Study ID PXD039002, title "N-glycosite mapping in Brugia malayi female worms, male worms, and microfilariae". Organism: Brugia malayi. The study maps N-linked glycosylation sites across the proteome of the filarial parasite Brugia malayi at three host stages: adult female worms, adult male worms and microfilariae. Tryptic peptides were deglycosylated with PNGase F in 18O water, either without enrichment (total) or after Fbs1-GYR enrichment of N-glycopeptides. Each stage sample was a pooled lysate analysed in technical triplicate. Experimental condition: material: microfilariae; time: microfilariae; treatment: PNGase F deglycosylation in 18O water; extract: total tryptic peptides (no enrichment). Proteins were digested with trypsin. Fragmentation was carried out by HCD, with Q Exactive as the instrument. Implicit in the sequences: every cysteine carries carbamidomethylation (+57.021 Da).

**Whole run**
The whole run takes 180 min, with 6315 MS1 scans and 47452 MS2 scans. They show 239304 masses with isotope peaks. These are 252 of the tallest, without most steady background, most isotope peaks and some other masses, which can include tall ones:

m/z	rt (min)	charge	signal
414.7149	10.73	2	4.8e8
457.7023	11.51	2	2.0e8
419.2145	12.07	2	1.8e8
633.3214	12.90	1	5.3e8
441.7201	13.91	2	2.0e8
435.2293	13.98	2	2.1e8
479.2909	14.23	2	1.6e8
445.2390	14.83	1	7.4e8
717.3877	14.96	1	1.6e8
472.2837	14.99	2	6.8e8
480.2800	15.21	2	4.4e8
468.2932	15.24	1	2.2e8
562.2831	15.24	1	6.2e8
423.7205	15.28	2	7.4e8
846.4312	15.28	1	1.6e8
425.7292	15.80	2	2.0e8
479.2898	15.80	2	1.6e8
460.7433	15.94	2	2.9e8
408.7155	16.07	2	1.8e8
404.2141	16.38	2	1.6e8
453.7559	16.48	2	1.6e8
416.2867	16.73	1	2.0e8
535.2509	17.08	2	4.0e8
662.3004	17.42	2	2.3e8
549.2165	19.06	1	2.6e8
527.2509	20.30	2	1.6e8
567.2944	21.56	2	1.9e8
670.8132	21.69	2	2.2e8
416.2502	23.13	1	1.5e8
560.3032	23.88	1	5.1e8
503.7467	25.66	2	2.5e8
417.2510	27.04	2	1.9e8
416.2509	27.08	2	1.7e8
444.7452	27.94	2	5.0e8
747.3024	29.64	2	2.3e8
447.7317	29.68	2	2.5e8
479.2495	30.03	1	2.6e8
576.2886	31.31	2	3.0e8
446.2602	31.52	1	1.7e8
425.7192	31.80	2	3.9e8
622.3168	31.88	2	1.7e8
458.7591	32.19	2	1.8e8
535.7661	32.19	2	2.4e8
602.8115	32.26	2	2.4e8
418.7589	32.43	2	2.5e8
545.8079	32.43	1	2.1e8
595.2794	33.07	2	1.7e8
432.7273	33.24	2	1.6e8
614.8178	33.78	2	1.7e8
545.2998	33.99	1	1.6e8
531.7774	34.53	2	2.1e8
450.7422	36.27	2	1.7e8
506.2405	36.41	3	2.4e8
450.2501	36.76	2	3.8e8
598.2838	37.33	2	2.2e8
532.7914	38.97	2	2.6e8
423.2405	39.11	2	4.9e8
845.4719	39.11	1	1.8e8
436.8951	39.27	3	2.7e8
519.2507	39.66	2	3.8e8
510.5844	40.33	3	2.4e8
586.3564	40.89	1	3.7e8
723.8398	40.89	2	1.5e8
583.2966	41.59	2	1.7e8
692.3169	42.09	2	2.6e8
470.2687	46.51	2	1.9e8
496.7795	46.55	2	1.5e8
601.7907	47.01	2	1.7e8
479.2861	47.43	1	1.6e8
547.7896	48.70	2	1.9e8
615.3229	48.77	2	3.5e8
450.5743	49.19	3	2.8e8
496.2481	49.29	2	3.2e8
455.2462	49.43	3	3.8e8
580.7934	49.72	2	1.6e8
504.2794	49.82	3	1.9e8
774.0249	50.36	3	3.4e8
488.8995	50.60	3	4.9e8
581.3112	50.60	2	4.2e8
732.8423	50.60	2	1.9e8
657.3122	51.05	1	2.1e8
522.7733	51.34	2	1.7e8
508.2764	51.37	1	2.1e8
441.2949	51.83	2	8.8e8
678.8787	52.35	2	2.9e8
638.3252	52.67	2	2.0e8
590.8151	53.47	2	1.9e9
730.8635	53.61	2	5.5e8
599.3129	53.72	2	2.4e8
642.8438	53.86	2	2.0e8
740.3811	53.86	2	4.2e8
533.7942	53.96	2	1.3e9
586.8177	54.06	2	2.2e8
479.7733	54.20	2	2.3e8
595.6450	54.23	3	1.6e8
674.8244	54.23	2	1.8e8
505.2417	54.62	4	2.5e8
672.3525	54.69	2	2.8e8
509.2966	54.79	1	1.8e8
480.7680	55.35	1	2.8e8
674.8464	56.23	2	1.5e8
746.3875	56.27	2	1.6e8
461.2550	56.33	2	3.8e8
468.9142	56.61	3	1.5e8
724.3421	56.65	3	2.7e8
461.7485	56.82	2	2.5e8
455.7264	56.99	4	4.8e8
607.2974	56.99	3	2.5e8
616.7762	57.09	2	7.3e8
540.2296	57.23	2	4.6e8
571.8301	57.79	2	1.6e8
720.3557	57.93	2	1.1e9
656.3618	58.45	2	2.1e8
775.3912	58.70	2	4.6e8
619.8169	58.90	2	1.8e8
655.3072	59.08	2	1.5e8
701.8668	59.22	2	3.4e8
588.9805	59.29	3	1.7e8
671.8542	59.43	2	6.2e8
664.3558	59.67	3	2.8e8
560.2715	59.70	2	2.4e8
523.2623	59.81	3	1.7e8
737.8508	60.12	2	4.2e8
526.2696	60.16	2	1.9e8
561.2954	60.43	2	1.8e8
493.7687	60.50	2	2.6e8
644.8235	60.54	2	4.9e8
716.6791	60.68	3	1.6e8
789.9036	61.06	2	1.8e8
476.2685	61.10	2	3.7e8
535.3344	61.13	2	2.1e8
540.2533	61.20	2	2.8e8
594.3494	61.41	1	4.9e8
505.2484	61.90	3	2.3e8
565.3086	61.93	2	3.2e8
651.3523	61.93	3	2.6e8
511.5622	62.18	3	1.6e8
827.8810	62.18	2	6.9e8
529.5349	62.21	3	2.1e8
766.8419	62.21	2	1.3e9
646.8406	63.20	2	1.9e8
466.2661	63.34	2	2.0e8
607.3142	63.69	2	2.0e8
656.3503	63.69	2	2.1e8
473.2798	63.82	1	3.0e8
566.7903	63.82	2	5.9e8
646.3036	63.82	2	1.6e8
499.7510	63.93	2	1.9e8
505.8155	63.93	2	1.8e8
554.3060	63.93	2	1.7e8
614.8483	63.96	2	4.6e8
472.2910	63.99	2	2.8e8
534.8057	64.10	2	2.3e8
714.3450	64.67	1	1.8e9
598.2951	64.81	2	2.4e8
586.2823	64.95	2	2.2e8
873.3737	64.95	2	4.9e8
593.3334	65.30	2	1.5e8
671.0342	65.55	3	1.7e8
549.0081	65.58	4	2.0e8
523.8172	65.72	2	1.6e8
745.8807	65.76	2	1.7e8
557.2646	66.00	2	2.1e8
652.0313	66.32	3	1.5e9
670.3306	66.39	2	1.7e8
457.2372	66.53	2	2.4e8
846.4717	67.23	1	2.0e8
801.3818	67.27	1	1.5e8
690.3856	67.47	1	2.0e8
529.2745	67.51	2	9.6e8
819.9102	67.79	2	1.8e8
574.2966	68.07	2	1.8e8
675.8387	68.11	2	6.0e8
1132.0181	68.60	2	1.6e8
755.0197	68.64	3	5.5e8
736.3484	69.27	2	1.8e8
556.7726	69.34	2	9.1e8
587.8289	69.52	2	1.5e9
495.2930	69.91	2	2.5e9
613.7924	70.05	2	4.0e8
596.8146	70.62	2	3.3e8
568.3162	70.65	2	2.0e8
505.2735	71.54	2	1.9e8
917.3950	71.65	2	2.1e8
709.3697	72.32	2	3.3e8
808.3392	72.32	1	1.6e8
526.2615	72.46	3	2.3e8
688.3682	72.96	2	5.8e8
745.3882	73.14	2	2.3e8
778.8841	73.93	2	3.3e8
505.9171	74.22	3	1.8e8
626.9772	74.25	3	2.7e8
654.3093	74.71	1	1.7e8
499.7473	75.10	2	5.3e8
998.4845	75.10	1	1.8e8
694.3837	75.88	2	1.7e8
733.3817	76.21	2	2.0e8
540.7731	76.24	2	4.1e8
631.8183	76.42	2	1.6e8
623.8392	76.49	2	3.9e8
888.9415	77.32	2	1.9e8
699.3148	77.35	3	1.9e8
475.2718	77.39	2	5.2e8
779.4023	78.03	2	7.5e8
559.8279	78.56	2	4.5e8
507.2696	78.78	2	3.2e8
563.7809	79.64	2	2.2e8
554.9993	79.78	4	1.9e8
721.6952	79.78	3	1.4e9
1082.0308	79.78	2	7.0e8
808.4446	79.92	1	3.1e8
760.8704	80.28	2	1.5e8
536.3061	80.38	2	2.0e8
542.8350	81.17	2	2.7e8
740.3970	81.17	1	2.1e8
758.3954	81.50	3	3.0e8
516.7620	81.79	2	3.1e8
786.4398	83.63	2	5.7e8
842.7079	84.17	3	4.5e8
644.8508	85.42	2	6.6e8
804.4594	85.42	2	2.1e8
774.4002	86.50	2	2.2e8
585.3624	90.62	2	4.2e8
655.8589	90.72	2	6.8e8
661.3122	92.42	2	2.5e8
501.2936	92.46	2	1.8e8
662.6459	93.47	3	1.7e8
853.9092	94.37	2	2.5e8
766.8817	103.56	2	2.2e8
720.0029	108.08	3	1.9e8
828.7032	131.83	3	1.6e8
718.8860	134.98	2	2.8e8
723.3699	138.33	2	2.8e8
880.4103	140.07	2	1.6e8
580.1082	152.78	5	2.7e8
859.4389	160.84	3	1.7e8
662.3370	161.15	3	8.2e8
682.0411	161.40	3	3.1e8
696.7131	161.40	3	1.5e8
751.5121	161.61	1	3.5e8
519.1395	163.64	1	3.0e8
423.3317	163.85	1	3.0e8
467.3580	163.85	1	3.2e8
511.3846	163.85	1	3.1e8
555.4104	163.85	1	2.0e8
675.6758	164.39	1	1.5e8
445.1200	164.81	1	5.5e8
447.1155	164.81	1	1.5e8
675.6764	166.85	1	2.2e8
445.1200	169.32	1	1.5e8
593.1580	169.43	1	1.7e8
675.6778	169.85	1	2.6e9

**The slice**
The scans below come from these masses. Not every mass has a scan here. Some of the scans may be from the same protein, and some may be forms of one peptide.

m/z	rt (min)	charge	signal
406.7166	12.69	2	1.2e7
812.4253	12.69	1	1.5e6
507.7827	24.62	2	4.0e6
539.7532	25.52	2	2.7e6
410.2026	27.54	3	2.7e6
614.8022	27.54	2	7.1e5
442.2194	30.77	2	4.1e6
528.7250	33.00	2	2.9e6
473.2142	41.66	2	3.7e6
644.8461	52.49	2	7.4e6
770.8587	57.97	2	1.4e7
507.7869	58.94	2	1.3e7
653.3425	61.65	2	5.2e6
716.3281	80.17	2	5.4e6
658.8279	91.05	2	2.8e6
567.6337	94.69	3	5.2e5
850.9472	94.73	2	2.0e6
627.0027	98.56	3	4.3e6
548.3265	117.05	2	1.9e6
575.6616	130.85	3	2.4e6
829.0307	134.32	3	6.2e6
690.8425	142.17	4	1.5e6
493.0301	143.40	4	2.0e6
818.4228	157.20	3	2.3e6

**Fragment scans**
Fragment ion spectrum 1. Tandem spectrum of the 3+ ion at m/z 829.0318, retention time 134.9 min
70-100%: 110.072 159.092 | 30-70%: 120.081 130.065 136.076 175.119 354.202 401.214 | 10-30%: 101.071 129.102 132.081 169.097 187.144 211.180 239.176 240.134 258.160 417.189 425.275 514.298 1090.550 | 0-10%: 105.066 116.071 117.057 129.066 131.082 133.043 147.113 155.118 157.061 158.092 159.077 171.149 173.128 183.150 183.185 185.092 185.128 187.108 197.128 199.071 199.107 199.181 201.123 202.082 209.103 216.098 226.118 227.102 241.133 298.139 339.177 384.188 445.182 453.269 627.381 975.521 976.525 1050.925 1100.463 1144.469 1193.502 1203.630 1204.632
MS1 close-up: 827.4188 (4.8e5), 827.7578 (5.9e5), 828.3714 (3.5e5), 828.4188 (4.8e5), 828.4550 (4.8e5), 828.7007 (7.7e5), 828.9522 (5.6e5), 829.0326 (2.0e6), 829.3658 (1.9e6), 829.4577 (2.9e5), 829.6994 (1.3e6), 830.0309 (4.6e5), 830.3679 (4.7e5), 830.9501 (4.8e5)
Top candidate: unknown

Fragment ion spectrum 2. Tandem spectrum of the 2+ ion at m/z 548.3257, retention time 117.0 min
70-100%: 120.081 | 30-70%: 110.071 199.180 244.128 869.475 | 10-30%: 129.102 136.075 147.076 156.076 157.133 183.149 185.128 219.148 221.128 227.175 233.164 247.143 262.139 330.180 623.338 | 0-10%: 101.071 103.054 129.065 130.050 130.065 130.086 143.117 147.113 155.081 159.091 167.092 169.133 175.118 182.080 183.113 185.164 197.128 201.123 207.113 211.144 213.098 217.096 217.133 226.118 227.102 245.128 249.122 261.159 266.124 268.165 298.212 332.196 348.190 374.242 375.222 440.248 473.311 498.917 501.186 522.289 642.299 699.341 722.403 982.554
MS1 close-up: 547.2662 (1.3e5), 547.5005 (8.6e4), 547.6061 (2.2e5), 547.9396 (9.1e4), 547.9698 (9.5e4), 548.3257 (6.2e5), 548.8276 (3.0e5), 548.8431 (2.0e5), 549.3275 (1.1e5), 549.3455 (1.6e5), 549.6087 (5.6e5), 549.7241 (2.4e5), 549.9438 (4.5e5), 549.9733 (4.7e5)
Top candidate: IIFVTFLDK
Estimated confidence: confident
Lower-ranked matches: none
Protein: Bm1692 (Bm1692, A0A0H5S8S4)
Interpreted peaks: F immonium = 120.081, y1-H2O = 129.102, y1-NH3 = 130.086, y1 = 147.113, internal VT-H2O = 183.113, a2 = 199.180, internal VT = 201.123, internal FV-CO = 219.148, internal TF-CO = 221.128, b2 = 227.175, internal IF-CO = 233.164, y2-H2O = 244.128, internal FV = 247.143, internal TF = 249.122, internal IF = 261.159, y2 = 262.139, internal FVT-H2O = 330.180, internal FVT = 348.190, b3 = 374.242, y3 = 375.222, b4 = 473.311, y4 = 522.289, y5 = 623.338, y6 = 722.403, y7 = 869.475, y8 = 982.554

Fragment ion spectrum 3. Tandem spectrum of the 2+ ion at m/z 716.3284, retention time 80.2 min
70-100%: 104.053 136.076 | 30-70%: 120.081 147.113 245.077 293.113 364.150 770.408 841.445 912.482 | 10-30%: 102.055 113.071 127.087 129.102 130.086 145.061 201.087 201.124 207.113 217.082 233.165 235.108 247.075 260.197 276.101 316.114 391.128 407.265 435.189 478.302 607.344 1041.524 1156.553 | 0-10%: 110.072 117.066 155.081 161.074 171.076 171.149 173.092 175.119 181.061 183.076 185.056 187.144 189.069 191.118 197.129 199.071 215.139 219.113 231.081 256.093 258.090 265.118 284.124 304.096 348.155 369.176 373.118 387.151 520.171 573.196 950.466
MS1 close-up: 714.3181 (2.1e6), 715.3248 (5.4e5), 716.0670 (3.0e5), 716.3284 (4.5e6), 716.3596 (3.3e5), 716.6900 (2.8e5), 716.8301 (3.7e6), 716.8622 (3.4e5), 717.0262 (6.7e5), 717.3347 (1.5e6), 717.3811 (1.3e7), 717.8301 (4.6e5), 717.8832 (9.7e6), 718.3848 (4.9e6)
Top candidate: SGMDEAAYEAFIK
Estimated confidence: confident
Lower-ranked matches: none
Protein: Bm5221 (Bm5221, A0A4E9FRR1)
Interpreted peaks: E immonium = 102.055, M immonium = 104.053, a2 = 117.066, F immonium = 120.081, y1-H2O = 129.102, y1-NH3 = 130.086, Y immonium = 136.076, b2 = 145.061, y1 = 147.113, internal GM-CO = 161.074, internal EA-CO = 173.092, internal EA-H2O = 183.076, internal GM = 189.069, internal AF-CO = 191.118, internal EA = 201.087, internal AY-CO = 207.113, internal DE-CO = 217.082, internal AF = 219.113, internal AY = 235.108, internal DE = 245.077, internal MD = 247.075, b3-H2O = 258.090, y2 = 260.197, internal YE-CO = 265.118, b3 = 276.101, internal YE = 293.113, internal GMD = 304.096, internal DEA = 316.114, internal EAF = 348.155, internal AYE = 364.150, b4-H2O = 373.118, internal DEAA = 387.151, b4 = 391.128, y3 = 407.265, internal EAAY = 435.189, y4 = 478.302, b5 = 520.171, b6-H2O = 573.196, y5 = 607.344, y6 = 770.408, y7 = 841.445, y8 = 912.482, y9 = 1041.524, y10 = 1156.553

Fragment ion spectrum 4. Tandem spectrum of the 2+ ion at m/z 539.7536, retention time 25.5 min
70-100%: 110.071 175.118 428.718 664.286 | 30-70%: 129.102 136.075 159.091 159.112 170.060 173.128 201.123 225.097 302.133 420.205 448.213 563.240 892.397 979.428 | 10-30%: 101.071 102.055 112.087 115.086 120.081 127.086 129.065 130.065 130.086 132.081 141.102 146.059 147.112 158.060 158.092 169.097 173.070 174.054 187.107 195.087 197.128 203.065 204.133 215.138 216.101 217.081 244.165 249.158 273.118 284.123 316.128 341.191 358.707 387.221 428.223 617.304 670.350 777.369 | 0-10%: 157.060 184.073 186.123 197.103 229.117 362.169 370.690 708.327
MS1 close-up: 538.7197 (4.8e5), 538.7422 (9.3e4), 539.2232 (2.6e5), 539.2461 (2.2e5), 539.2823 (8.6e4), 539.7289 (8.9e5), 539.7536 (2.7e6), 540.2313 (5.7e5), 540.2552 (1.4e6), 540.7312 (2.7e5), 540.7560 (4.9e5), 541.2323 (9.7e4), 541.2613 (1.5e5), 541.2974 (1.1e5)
Top candidate: VSDITDASDR
Estimated confidence: confident
Lower-ranked matches: none
Protein: Coatomer subunit delta (bma-copd-1, A0A0K0J4R9)
Interpreted peaks: R-NH3 immonium = 112.087, y1-NH3 = 158.092, a2 = 159.112, b2-H2O = 169.097, y1 = 175.118, b2 = 187.107, y2-NH3 = 273.118, b3-H2O = 284.123, b3 = 302.133, y4 = 448.213, y5 = 563.240, y6 = 664.286, y7 = 777.369, y8 = 892.397, y9 = 979.428

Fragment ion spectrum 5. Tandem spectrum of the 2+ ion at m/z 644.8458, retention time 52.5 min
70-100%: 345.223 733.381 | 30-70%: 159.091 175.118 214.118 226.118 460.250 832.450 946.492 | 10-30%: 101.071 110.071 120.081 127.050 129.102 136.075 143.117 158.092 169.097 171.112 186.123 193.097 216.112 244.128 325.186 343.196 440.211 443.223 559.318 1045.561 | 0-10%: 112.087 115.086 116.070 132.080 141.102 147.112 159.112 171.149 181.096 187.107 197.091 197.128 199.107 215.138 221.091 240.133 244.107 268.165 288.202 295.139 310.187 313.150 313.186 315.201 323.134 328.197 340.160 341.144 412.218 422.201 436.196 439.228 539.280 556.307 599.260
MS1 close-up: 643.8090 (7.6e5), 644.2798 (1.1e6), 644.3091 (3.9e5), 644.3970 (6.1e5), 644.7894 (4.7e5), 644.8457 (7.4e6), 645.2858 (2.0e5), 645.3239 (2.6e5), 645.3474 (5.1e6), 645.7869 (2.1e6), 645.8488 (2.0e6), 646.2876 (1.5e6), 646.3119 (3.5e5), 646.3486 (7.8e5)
Top candidate: GSVVNVSSVN[Deamidated]GIR
Estimated confidence: confident
Lower-ranked matches: none
Protein: Bm5221 (Bm5221, A0A4E9FRR1)
Interpreted peaks: R-NH3 immonium = 112.087, b2-H2O = 127.050, internal GI-CO = 143.117, y1-NH3 = 158.092, internal SV-CO = 159.112, internal SV-H2O = 169.097, internal GI = 171.112, y1 = 175.118, internal VN-CO = 186.123, internal SV = 187.107, internal VN = 214.118, b3-H2O = 226.118, b3 = 244.128, y2 = 288.202, internal VVN = 313.186, a4 = 315.201, b4-H2O = 325.186, y3-NH3 = 328.197, b4 = 343.196, y3 = 345.223, b5-H2O = 439.228, b5-NH3 = 440.211, y4-NH3 = 443.223, y4 = 460.250, b6-NH3 = 539.280, b6 = 556.307, y5 = 559.318, y7 = 733.381, y8 = 832.450, y9 = 946.492, y10 = 1045.561

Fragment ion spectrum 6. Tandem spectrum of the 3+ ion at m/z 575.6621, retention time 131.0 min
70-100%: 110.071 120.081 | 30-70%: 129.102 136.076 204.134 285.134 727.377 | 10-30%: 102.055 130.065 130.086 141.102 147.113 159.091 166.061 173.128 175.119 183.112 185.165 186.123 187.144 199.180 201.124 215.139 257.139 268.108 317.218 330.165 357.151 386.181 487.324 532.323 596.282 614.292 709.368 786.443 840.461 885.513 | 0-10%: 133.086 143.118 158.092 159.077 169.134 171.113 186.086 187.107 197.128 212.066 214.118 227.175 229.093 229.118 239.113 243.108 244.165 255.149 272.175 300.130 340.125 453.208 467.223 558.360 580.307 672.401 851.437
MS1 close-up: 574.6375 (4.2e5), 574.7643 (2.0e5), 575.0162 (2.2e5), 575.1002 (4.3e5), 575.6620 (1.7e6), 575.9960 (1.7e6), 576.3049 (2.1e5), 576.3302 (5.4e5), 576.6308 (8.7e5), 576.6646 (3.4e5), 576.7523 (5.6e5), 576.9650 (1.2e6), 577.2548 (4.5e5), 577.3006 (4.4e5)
Top candidate: FHTLDILVNNAGIIGK
Estimated confidence: confident
Lower-ranked matches: none
Protein: Bm5221 (Bm5221, A0A4E9FRR1)
Interpreted peaks: H immonium = 110.071, F immonium = 120.081, y1-H2O = 129.102, y1-NH3 = 130.086, internal GI-CO = 143.118, y1 = 147.113, internal NA-CO = 158.092, internal GI = 171.113, internal NA = 186.086, y2-H2O = 186.123, y2-NH3 = 187.107, internal TL-CO = 187.144, internal TL-H2O = 197.128, internal IL-CO = 199.180, internal LD-CO = 201.124, y2 = 204.134, internal VN = 214.118, internal TL = 215.139, internal IL = 227.175, internal NN = 229.093, internal LD = 229.118, internal HT = 239.113, internal NAG = 243.108, y5²⁺ = 244.165, a2 = 257.139, b2 = 285.134, internal NNA = 300.130, y3 = 317.218, internal TLD = 330.165, internal NNAG = 357.151, b3 = 386.181, internal HTLD = 467.223, y5 = 487.324, y6 = 558.360, b5-H2O = 596.282, b5 = 614.292, y7 = 672.401, b6-H2O = 709.368, b6 = 727.377, y8 = 786.443, b7 = 840.461, y9 = 885.513

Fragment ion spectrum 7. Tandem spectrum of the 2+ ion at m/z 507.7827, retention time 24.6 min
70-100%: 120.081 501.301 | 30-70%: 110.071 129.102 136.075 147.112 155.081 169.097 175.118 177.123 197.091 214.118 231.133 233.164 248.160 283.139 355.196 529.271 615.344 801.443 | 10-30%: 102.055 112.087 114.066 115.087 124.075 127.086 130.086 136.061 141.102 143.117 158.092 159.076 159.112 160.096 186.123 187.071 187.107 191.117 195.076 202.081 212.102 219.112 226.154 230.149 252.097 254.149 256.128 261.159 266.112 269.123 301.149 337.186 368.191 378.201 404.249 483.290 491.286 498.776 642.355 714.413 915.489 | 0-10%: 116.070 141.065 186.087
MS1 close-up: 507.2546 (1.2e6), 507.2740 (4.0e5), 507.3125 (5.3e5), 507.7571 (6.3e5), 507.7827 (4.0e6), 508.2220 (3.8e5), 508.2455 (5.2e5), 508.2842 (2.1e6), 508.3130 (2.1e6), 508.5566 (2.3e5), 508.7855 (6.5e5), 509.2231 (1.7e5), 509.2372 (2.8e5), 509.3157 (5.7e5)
Top candidate: VNSVNPGVTK
Estimated confidence: confident
Lower-ranked matches: none
Protein: Bm5221 (Bm5221, A0A4E9FRR1)
Interpreted peaks: y1-H2O = 129.102, y1-NH3 = 130.086, y1 = 147.112, a2 = 186.123, b2-NH3 = 197.091, b2 = 214.118, y2-H2O = 230.149, y2-NH3 = 231.133, y2 = 248.160, internal PGV = 254.149, internal NPG = 269.123, b3-H2O = 283.139, b3 = 301.149, internal PGVT = 355.196, internal VNPG = 368.191, y4 = 404.249, y5-H2O = 483.290, precursor-H2O²⁺ = 498.776, y5 = 501.301, y6 = 615.344, y7 = 714.413, y8 = 801.443, y9 = 915.489

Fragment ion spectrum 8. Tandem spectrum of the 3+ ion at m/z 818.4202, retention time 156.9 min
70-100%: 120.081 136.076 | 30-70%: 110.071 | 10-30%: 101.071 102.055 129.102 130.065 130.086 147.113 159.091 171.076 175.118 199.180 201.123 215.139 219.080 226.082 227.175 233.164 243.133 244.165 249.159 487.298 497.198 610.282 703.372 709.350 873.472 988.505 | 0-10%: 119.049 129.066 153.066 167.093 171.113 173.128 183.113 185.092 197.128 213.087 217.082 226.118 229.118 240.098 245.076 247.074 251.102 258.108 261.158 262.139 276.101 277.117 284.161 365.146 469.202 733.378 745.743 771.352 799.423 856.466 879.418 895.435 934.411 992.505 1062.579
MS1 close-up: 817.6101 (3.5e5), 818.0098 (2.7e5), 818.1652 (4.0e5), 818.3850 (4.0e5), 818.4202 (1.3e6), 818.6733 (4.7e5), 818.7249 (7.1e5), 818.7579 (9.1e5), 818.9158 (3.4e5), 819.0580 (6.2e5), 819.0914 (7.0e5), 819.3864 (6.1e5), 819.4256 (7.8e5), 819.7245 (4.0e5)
Top candidate: [Acetyl]-TSEHIVSTILENVDGITDLAQR
Estimated confidence: fairly confident
Lower-ranked matches: none
Protein: protein-serine/threonine phosphatase (bma-pph-5, A0A0I9N687)
Interpreted peaks: Q immonium = 101.071, E immonium = 102.055, H immonium = 110.071, y1 = 175.118, b2-H2O = 213.087, b4-H2O²⁺ = 240.098, a4 = 469.202, y4 = 487.298, b4 = 497.198, b5 = 610.282, y6 = 703.372, b6 = 709.350, b13²⁺ = 733.378, y7-NH3 = 799.423, y8 = 873.472, b8-H2O = 879.418, y9 = 988.505, b9-H2O = 992.505

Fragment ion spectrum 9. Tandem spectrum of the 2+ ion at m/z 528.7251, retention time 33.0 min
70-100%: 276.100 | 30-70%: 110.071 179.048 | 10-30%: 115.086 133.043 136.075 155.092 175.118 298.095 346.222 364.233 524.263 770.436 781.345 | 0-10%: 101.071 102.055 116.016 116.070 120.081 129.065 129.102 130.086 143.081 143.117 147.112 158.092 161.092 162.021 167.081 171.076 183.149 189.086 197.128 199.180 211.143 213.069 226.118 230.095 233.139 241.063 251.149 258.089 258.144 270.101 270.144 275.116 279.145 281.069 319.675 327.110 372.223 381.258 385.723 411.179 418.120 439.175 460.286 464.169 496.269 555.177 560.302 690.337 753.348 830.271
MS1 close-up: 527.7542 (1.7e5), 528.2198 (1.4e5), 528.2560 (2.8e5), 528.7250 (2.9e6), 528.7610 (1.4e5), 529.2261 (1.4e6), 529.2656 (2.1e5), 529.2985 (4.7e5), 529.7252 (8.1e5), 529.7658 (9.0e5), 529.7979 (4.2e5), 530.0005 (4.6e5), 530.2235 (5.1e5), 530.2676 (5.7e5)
Top candidate: unknown

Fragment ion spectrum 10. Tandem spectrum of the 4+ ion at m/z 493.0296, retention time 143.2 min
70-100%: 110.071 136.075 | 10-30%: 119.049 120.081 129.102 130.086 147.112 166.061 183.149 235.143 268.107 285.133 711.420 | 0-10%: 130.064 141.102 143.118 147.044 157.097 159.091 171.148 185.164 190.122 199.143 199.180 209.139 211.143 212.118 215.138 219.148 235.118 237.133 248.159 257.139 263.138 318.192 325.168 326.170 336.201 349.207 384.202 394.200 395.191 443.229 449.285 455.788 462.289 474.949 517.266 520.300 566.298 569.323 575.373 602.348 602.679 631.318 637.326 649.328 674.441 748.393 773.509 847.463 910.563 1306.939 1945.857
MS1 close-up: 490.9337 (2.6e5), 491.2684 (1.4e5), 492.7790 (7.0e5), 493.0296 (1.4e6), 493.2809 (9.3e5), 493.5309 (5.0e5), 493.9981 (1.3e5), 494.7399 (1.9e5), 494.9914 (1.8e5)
Top candidate: YVFHPLDSVHVVLITTK isolated at M+1
Estimated confidence: confident
Lower-ranked matches: none
Protein: Coatomer subunit delta (bma-copd-1, A0A0K0J4R9)
Interpreted peaks: H immonium = 110.071, F immonium = 120.081, y1-H2O = 129.102, y1-NH3 = 130.086, Y immonium = 136.075, y1 = 147.112, internal VV-CO = 171.148, internal PL-CO = 183.149, internal VV = 199.143, internal VH-CO = 209.139, internal PL = 211.143, internal IT = 215.138, internal HP = 235.118, a2 = 235.143, internal VH = 237.133, y2 = 248.159, internal FH-CO = 257.139, b2 = 263.138, internal FH = 285.133, internal PLD = 326.170, internal VHV = 336.201, y3 = 349.207, internal VFH = 384.202, internal HVVL = 449.285, y8²⁺ = 455.788, y4 = 462.289, y14³⁺ = 520.300, y15³⁺ = 569.323, y5 = 575.373, y16³⁺ = 602.348, y16³⁺ iso1 = 602.679, internal PLDSVH = 649.328, y6 = 674.441, y13²⁺ = 711.420, y7 = 773.509, y8 = 910.563

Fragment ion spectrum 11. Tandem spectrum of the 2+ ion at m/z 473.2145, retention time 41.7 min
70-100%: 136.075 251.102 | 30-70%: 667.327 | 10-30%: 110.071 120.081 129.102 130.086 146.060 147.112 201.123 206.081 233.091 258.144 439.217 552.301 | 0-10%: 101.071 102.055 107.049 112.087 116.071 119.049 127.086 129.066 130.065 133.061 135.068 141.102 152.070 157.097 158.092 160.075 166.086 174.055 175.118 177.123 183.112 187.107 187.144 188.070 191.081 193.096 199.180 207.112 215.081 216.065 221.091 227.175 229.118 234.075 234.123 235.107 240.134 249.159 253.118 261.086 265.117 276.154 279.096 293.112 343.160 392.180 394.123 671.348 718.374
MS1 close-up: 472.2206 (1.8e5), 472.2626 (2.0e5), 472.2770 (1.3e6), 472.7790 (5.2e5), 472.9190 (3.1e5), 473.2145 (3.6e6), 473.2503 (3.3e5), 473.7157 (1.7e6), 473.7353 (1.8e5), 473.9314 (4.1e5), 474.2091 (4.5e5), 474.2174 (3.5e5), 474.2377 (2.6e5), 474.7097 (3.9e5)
Top candidate: DYDLYEK
Estimated confidence: confident
Lower-ranked matches: none
Protein: Bm1692 (Bm1692, A0A0H5S8S4)
Interpreted peaks: E immonium = 102.055, y1-H2O = 129.102, y1-NH3 = 130.086, Y immonium = 136.075, y1 = 147.112, internal DL-CO = 201.123, internal DL = 229.118, a2 = 251.102, y2-H2O = 258.144, b2-H2O = 261.086, internal YE-CO = 265.117, y2 = 276.154, b2 = 279.096, internal YE = 293.112, internal YDL = 392.180, b3 = 394.123, y3 = 439.217, y4 = 552.301, y5 = 667.327

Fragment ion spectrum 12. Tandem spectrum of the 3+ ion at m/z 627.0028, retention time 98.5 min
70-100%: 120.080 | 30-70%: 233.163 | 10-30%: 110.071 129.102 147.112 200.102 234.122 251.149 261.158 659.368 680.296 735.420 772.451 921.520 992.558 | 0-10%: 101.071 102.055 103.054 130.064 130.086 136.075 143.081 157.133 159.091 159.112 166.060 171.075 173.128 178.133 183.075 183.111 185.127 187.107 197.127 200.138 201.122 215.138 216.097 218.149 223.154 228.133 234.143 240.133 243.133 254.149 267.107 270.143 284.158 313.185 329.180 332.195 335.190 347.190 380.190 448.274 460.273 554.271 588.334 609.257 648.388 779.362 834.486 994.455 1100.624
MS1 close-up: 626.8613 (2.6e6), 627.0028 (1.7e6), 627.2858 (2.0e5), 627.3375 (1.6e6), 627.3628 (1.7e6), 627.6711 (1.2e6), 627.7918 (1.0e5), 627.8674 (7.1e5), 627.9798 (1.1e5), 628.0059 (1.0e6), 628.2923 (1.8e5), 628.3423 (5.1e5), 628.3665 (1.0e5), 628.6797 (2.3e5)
Top candidate: LHEDNAVTNLLAQIEAK
Estimated confidence: confident
Lower-ranked matches: none
Protein: Receptor expression-enhancing protein (Bma-yop-1, A0A0I9N7K9)
Interpreted peaks: Q immonium = 101.071, E immonium = 102.055, H immonium = 110.071, y1-H2O = 129.102, y1-NH3 = 130.086, y1 = 147.112, y2-H2O = 200.138, y2-NH3 = 201.122, y2 = 218.149, a2 = 223.154, b2 = 251.149, internal LAQ = 313.185, y3-H2O = 329.180, y3 = 347.190, b3 = 380.190, y4 = 460.273, b10²⁺ = 554.271, y5 = 588.334, b5 = 609.257, y6 = 659.368, b6 = 680.296, y7 = 772.451, b7 = 779.362, b9 = 994.455, y10 = 1100.624
Apparently also in the isolation window: FLASVSTVLTSK/2 at m/z 626.86, with y2 = 234.143, b2 = 261.158, b3 = 332.195, y3 = 335.190, y4 = 448.274, y6 = 648.388, y7 = 735.420, y8 = 834.486, y9 = 921.520, y10 = 992.558

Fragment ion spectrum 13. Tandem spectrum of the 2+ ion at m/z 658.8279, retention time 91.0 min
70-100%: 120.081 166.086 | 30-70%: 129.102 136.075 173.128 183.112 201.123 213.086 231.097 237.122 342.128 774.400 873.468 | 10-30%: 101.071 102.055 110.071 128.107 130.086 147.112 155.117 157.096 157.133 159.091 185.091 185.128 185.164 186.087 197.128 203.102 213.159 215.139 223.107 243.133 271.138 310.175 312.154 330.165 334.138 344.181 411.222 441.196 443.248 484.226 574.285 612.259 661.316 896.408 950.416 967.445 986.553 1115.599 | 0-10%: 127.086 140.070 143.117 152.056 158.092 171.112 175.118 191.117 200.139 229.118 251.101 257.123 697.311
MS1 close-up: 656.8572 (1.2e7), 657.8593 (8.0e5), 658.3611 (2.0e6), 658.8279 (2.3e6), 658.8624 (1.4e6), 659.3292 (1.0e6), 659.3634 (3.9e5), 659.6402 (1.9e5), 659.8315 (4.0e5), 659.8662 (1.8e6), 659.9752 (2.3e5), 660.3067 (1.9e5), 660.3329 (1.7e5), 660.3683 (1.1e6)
Top candidate: VGNPDEVANAIAF
Estimated confidence: confident
Lower-ranked matches: none
Protein: Bm5221 (Bm5221, A0A4E9FRR1)
Interpreted peaks: E immonium = 102.055, F immonium = 120.081, a2 = 129.102, b2 = 157.096, y1 = 166.086, y2 = 237.122, internal ANA = 257.123, b3 = 271.138, internal PDE = 342.128, internal PDEV = 441.196, b6 = 612.259, b9 = 896.408, b10-NH3 = 950.416, b10 = 967.445

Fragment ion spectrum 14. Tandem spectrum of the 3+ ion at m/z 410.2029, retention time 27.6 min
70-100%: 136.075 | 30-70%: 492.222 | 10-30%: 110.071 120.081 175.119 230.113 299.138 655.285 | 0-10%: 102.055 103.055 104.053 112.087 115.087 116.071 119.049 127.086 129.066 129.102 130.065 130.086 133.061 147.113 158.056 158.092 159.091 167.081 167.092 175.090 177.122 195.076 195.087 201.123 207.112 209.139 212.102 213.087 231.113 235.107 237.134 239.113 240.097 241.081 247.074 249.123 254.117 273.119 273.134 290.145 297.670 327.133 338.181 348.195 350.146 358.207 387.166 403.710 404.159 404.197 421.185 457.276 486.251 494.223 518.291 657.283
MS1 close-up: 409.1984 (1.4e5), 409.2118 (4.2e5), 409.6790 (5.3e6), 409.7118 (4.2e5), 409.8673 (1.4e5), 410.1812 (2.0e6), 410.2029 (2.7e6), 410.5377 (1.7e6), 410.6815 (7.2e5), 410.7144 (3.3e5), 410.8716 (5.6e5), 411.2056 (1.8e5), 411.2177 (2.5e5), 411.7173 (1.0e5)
Top candidate: QEFETHVKPN
Estimated confidence: confident
Lower-ranked matches: none
Protein: Receptor expression-enhancing protein (Bma-yop-1, A0A0I9N7K9)
Interpreted peaks: E immonium = 102.055, H immonium = 110.071, F immonium = 120.081, y1 = 133.061, y2-H2O = 212.102, y2-NH3 = 213.087, y2 = 230.113, b2-H2O = 240.097, b2-NH3 = 241.081, y5²⁺ = 297.670, internal THV = 338.181, y6²⁺ = 348.195, y3 = 358.207, b3-H2O = 387.166, y7-H2O²⁺ = 403.710, precursor-H2O³⁺ = 404.197, y4 = 457.276, y8²⁺ = 486.251

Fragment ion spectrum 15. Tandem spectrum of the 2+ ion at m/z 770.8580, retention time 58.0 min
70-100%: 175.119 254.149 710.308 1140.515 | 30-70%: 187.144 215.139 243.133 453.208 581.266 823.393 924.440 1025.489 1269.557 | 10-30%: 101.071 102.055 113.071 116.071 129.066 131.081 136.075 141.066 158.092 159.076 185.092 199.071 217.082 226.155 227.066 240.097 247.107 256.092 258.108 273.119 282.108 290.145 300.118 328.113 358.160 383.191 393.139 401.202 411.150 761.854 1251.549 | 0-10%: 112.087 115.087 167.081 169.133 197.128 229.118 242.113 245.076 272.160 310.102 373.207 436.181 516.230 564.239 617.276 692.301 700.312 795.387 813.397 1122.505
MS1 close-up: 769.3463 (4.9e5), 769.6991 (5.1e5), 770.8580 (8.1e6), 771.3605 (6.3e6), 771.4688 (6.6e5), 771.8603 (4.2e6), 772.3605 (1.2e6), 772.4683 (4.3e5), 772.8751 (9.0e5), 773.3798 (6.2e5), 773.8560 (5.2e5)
Top candidate: GTIEDTTLEQYDR
Estimated confidence: confident
Lower-ranked matches: none
Protein: Bm5221 (Bm5221, A0A4E9FRR1)
Interpreted peaks: Q immonium = 101.071, E immonium = 102.055, R-NH3 immonium = 112.087, a2 = 131.081, Y immonium = 136.075, b2-H2O = 141.066, y1-NH3 = 158.092, b2 = 159.076, y1 = 175.119, internal TI-CO = 187.144, internal TI-H2O = 197.128, internal DT-H2O = 199.071, internal TI = 215.139, internal DT = 217.082, internal ED-H2O = 227.066, internal EQ-H2O = 240.097, internal IE = 243.133, internal ED = 245.076, b3-H2O = 254.149, internal EQ = 258.108, b3 = 272.160, y2-NH3 = 273.119, y2 = 290.145, internal IED = 358.160, a4 = 373.207, b4-H2O = 383.191, b4 = 401.202, y3-NH3 = 436.181, y3 = 453.208, b5 = 516.230, y4-NH3 = 564.239, y4 = 581.266, b6 = 617.276, y5-H2O = 692.301, b7-H2O = 700.312, y5 = 710.308, precursor-H2O²⁺ = 761.854, b8-H2O = 813.397, y6 = 823.393, y7 = 924.440, y8 = 1025.489, y9-H2O = 1122.505, y9 = 1140.515, y10 = 1269.557

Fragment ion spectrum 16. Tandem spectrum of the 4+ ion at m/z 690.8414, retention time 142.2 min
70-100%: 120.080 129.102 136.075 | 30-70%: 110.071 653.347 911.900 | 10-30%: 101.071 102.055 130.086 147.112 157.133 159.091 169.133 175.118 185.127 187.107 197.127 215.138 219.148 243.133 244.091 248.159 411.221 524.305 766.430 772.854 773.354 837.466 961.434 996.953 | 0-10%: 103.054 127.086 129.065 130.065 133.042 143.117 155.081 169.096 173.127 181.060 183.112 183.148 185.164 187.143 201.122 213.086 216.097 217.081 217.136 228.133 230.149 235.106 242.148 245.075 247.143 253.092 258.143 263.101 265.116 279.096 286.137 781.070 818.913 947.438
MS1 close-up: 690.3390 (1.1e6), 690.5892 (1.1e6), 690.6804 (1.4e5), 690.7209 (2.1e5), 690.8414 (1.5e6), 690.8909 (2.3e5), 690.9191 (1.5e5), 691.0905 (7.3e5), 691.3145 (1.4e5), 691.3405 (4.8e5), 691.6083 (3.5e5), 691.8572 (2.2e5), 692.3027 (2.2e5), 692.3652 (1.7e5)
Top candidate: IKDEANQFFHDQAYDVAIELYTK isolated at M+2
Estimated confidence: fairly confident
Lower-ranked matches: none
Protein: protein-serine/threonine phosphatase (bma-pph-5, A0A0I9N687)
Interpreted peaks: Q immonium = 101.071, E immonium = 102.055, H immonium = 110.071, F immonium = 120.080, y1-H2O = 129.102, y1-NH3 = 130.086, Y immonium = 136.075, y1 = 147.112, internal AI-CO = 157.133, internal AI = 185.127, internal IE-CO = 215.138, internal DQ-CO = 216.097, internal DE-CO = 217.081, y2-H2O = 230.149, internal AY = 235.106, internal IE = 243.133, internal DQ = 244.091, internal DE = 245.075, y2 = 248.159, internal HD = 253.092, internal YT = 265.116, internal YD = 279.096, internal DVA = 286.137, y3 = 411.221, y4 = 524.305, y5 = 653.347, y6 = 766.430, b13²⁺ = 772.854, b13²⁺ iso1 = 773.354, y7 = 837.466, b15²⁺ = 911.900, b16²⁺ = 961.434, b17²⁺ = 996.953

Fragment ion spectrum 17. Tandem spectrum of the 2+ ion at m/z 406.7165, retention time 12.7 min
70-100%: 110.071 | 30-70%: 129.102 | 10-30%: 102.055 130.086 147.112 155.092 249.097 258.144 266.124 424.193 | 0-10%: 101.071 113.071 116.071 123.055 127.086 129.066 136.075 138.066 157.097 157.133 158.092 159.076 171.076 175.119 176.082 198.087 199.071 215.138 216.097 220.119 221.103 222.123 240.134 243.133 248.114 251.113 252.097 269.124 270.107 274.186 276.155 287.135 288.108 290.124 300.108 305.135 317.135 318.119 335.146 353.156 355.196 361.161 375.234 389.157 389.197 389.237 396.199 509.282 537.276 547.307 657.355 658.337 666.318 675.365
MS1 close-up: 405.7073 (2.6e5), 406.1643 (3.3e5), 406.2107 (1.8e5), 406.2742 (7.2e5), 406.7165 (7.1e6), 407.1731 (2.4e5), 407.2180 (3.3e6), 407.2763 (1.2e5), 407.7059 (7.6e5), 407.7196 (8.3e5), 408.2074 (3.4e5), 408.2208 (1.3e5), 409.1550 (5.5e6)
Top candidate: HQSAIEK
Estimated confidence: confident
Lower-ranked matches: none
Protein: Receptor expression-enhancing protein (Bma-yop-1, A0A0I9N7K9)
Interpreted peaks: Q immonium = 101.071, E immonium = 102.055, H immonium = 110.071, y1-H2O = 129.102, y1-NH3 = 130.086, y1 = 147.112, internal SA = 159.076, internal QS-H2O = 198.087, internal IE-CO = 215.138, internal QS = 216.097, internal IE = 243.133, b2-H2O = 248.114, b2-NH3 = 249.097, y2-H2O = 258.144, b2 = 266.124, internal QSA-H2O = 269.124, y2 = 276.155, internal QSA = 287.135, b3-H2O = 335.146, b3 = 353.156, y3 = 389.237, a4 = 396.199, b4 = 424.193, a5 = 509.282, b5 = 537.276, y5 = 547.307, y6-H2O = 657.355, y6-NH3 = 658.337, b6 = 666.318, y6 = 675.365

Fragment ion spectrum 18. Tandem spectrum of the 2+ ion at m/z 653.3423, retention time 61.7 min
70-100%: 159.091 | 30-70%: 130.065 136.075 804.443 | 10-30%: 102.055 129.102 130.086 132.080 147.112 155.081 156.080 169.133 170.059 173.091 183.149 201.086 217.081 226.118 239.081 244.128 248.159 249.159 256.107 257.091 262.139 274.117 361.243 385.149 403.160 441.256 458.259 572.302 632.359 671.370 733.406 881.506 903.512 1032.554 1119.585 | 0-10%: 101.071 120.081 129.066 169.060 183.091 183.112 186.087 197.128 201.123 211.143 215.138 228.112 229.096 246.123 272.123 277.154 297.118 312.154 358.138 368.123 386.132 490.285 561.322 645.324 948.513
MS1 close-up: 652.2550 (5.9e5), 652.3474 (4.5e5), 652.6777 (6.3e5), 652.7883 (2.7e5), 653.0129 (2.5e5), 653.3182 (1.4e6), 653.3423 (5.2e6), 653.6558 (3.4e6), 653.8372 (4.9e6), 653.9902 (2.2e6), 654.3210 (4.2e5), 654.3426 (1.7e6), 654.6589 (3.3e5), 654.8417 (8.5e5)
Top candidate: WSEVATAAELTK
Estimated confidence: fairly confident
Lower-ranked matches: none
Protein: Bm1692 (Bm1692, A0A0H5S8S4)
Interpreted peaks: E immonium = 102.055, y1-H2O = 129.102, y1-NH3 = 130.086, y1 = 147.112, W immonium = 159.091, internal ATA-H2O = 226.118, internal ATA = 244.128, a2 = 246.123, y2 = 248.159, b2-H2O = 256.107, internal AAE = 272.123, b2 = 274.117, y3 = 361.243, b3-H2O = 385.149, b3 = 403.160, y4 = 490.285, y5 = 561.322, y6 = 632.359, y7 = 733.406, y8 = 804.443, y9 = 903.512, y10 = 1032.554, y11 = 1119.585
Apparently also in the isolation window: YIEGQQENDPLVNPVDK/3 at m/z 653.32, with y2 = 262.139, b2 = 277.154, y4 = 458.259, y5 = 572.302, y6 = 671.370, y8 = 881.506

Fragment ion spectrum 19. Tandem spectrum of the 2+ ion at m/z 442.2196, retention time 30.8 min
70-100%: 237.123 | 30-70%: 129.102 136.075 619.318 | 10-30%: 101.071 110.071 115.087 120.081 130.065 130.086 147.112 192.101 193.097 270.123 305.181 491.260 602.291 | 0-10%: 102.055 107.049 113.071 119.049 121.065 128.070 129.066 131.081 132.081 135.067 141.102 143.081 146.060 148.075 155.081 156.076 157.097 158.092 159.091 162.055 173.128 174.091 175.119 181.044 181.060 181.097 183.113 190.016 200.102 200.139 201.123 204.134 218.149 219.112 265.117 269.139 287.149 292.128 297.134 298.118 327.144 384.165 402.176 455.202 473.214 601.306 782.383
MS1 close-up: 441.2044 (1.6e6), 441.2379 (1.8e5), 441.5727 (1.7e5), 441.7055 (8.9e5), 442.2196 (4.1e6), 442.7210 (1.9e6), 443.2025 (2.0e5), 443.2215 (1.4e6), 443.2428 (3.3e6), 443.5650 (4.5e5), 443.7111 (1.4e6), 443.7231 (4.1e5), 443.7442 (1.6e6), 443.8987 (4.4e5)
Top candidate: TYQWSAK
Estimated confidence: confident
Lower-ranked matches: none
Protein: Ribosomal protein L37 (Bm1_15745, A0A0J9XYB5)
Interpreted peaks: Q immonium = 101.071, y1-H2O = 129.102, y1-NH3 = 130.086, Y immonium = 136.075, y1 = 147.112, W immonium = 159.091, y2-H2O = 200.139, y2-NH3 = 201.123, y2 = 218.149, a2 = 237.123, b2 = 265.117, internal YQ = 292.128, y3 = 305.181, internal QWS-H2O = 384.165, internal QWS = 402.176, internal QWSA = 473.214, y4 = 491.260, y5-H2O = 601.306, y5-NH3 = 602.291, y5 = 619.318, y6 = 782.383

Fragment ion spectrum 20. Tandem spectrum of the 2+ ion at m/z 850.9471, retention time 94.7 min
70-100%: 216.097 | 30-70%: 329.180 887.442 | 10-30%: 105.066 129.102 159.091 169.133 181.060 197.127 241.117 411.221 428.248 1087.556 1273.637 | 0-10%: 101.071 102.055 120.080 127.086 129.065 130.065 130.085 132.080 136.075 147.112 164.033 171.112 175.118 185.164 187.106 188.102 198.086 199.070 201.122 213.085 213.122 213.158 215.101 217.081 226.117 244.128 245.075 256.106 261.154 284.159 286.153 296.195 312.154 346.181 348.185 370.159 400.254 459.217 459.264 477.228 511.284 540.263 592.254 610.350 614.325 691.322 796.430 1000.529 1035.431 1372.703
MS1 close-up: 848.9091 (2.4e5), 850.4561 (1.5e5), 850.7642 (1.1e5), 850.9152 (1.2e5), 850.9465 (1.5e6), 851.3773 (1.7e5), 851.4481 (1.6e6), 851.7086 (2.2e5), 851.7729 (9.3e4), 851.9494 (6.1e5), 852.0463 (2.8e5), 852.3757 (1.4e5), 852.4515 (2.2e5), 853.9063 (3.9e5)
Top candidate: SQLVWSLPVVDESNK
Estimated confidence: confident
Lower-ranked matches: none
Protein: Coatomer subunit delta (bma-copd-1, A0A0K0J4R9)
Interpreted peaks: Q immonium = 101.071, E immonium = 102.055, y1-H2O = 129.102, y1-NH3 = 130.085, y1 = 147.112, W immonium = 159.091, internal PV-CO = 169.133, internal LV-CO = 185.164, internal VD-CO = 187.106, a2 = 188.102, internal PV = 197.127, b2-H2O = 198.086, b2-NH3 = 199.070, internal SL = 201.122, internal LV = 213.158, internal VD = 215.101, b2 = 216.097, internal ES = 217.081, y2-NH3 = 244.128, internal DE = 245.075, y2 = 261.154, internal VW = 286.153, internal PVV = 296.195, b3-NH3 = 312.154, b3 = 329.180, y3 = 348.185, a4 = 400.254, b4-NH3 = 411.221, b4 = 428.248, y4-H2O = 459.217, y4 = 477.228, internal PVVDE = 540.263, y5 = 592.254, b5 = 614.325, y6 = 691.322, b7-H2O = 796.430, y8 = 887.442, y9 = 1000.529, y10 = 1087.556, y11 = 1273.637, y12 = 1372.703

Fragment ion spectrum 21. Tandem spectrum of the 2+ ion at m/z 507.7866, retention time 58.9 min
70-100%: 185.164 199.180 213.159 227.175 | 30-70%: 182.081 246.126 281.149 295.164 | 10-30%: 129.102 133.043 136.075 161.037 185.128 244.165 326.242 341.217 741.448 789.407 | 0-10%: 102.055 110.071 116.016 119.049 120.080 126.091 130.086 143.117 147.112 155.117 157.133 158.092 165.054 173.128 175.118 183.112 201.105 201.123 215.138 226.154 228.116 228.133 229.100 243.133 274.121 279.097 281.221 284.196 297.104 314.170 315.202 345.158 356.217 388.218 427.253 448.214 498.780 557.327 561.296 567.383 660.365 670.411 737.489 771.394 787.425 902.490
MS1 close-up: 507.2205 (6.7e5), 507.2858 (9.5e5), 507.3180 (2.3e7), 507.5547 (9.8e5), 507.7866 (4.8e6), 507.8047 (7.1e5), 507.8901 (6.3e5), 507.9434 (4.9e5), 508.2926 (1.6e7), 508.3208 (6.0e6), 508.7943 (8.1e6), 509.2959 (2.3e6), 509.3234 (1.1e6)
Top candidate: CIALELAPK
Estimated confidence: confident
Lower-ranked matches: none
Protein: Bm5221 (Bm5221, A0A4E9FRR1)
Interpreted peaks: E immonium = 102.055, y1-H2O = 129.102, y1-NH3 = 130.086, a1 = 133.043, y1 = 147.112, y2-H2O = 226.154, y2 = 244.165, a2 = 246.126, b2 = 274.121, y3 = 315.202, b3 = 345.158, precursor-H2O²⁺ = 498.780, y5 = 557.327, y6 = 670.411, y7 = 741.448
Apparently also in the isolation window: LLEVLSGER/2 at m/z 508.29, with y1 = 175.118, b2 = 227.175, b3 = 356.217, y4 = 448.214, y5 = 561.296, y6 = 660.365, y7 = 789.407, y8 = 902.490

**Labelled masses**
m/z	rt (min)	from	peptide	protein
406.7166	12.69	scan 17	HQSAIEK	Bma-yop-1
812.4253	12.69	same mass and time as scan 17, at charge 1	HQSAIEK	Bma-yop-1
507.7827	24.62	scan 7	VNSVNPGVTK	Bm5221 (A0A4E9FRR1)
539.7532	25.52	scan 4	VSDITDASDR	bma-copd-1
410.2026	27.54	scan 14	QEFETHVKPN	Bma-yop-1
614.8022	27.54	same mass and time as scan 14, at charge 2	QEFETHVKPN	Bma-yop-1
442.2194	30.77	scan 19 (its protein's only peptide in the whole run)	TYQWSAK	Ribosomal protein L37 (A0A0J9XYB5) (rests on one peptide)
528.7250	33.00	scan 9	unknown	-
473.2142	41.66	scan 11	DYDLYEK	Bm1692 (A0A0H5S8S4)
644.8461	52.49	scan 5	GSVVNVSSVN[Deamidated]GIR	Bm5221 (A0A4E9FRR1)
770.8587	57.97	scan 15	GTIEDTTLEQYDR	Bm5221 (A0A4E9FRR1)
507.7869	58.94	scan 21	CIALELAPK	Bm5221 (A0A4E9FRR1)
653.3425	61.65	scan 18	WSEVATAAELTK	Bm1692 (A0A0H5S8S4)
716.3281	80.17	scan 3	SGMDEAAYEAFIK	Bm5221 (A0A4E9FRR1)
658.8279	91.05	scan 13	VGNPDEVANAIAF	Bm5221 (A0A4E9FRR1)
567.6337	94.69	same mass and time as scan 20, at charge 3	SQLVWSLPVVDESNK	bma-copd-1
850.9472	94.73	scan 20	SQLVWSLPVVDESNK	bma-copd-1
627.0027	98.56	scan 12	LHEDNAVTNLLAQIEAK	Bma-yop-1
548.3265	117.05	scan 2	IIFVTFLDK	Bm1692 (A0A0H5S8S4)
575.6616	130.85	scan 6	FHTLDILVNNAGIIGK	Bm5221 (A0A4E9FRR1)
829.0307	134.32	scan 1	unknown	-
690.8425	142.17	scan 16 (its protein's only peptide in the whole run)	IKDEANQFFHDQAYDVAIELYTK isolated at M+2	bma-pph-5 (rests on one peptide)
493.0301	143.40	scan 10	YVFHPLDSVHVVLITTK isolated at M+1	bma-copd-1
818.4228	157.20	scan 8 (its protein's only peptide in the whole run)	[Acetyl]-TSEHIVSTILENVDGITDLAQR	bma-pph-5 (rests on one peptide)

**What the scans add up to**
- Scans 2, 11 and 18: 3 peptides of Bm1692 (Bm1692, A0A0H5S8S4). These scans cover residues 24-35 and 192-207 of its 214 residues.
- Scans 3, 5, 6, 7, 13, 15 and 21: 7 peptides of Bm5221 (Bm5221, A0A4E9FRR1). These scans cover residues 85-113, 138-150, 171-179, 183-192, 199-211 and 222-234 of its 1439 residues.
- Scans 4, 10 and 20: 3 peptides of Coatomer subunit delta (bma-copd-1, A0A0K0J4R9). These scans cover residues 60-76, 255-264 and 440-454 of its 516 residues.
- Scans 8 and 16: 2 peptides of protein-serine/threonine phosphatase (bma-pph-5, A0A0I9N687). These scans cover residues 2-23 and 27-49 of its 492 residues.
- Scans 12, 14 and 17: 3 peptides of Receptor expression-enhancing protein (Bma-yop-1, A0A0I9N7K9). These scans cover residues 18-34, 152-158 and 176-185 of its 185 residues.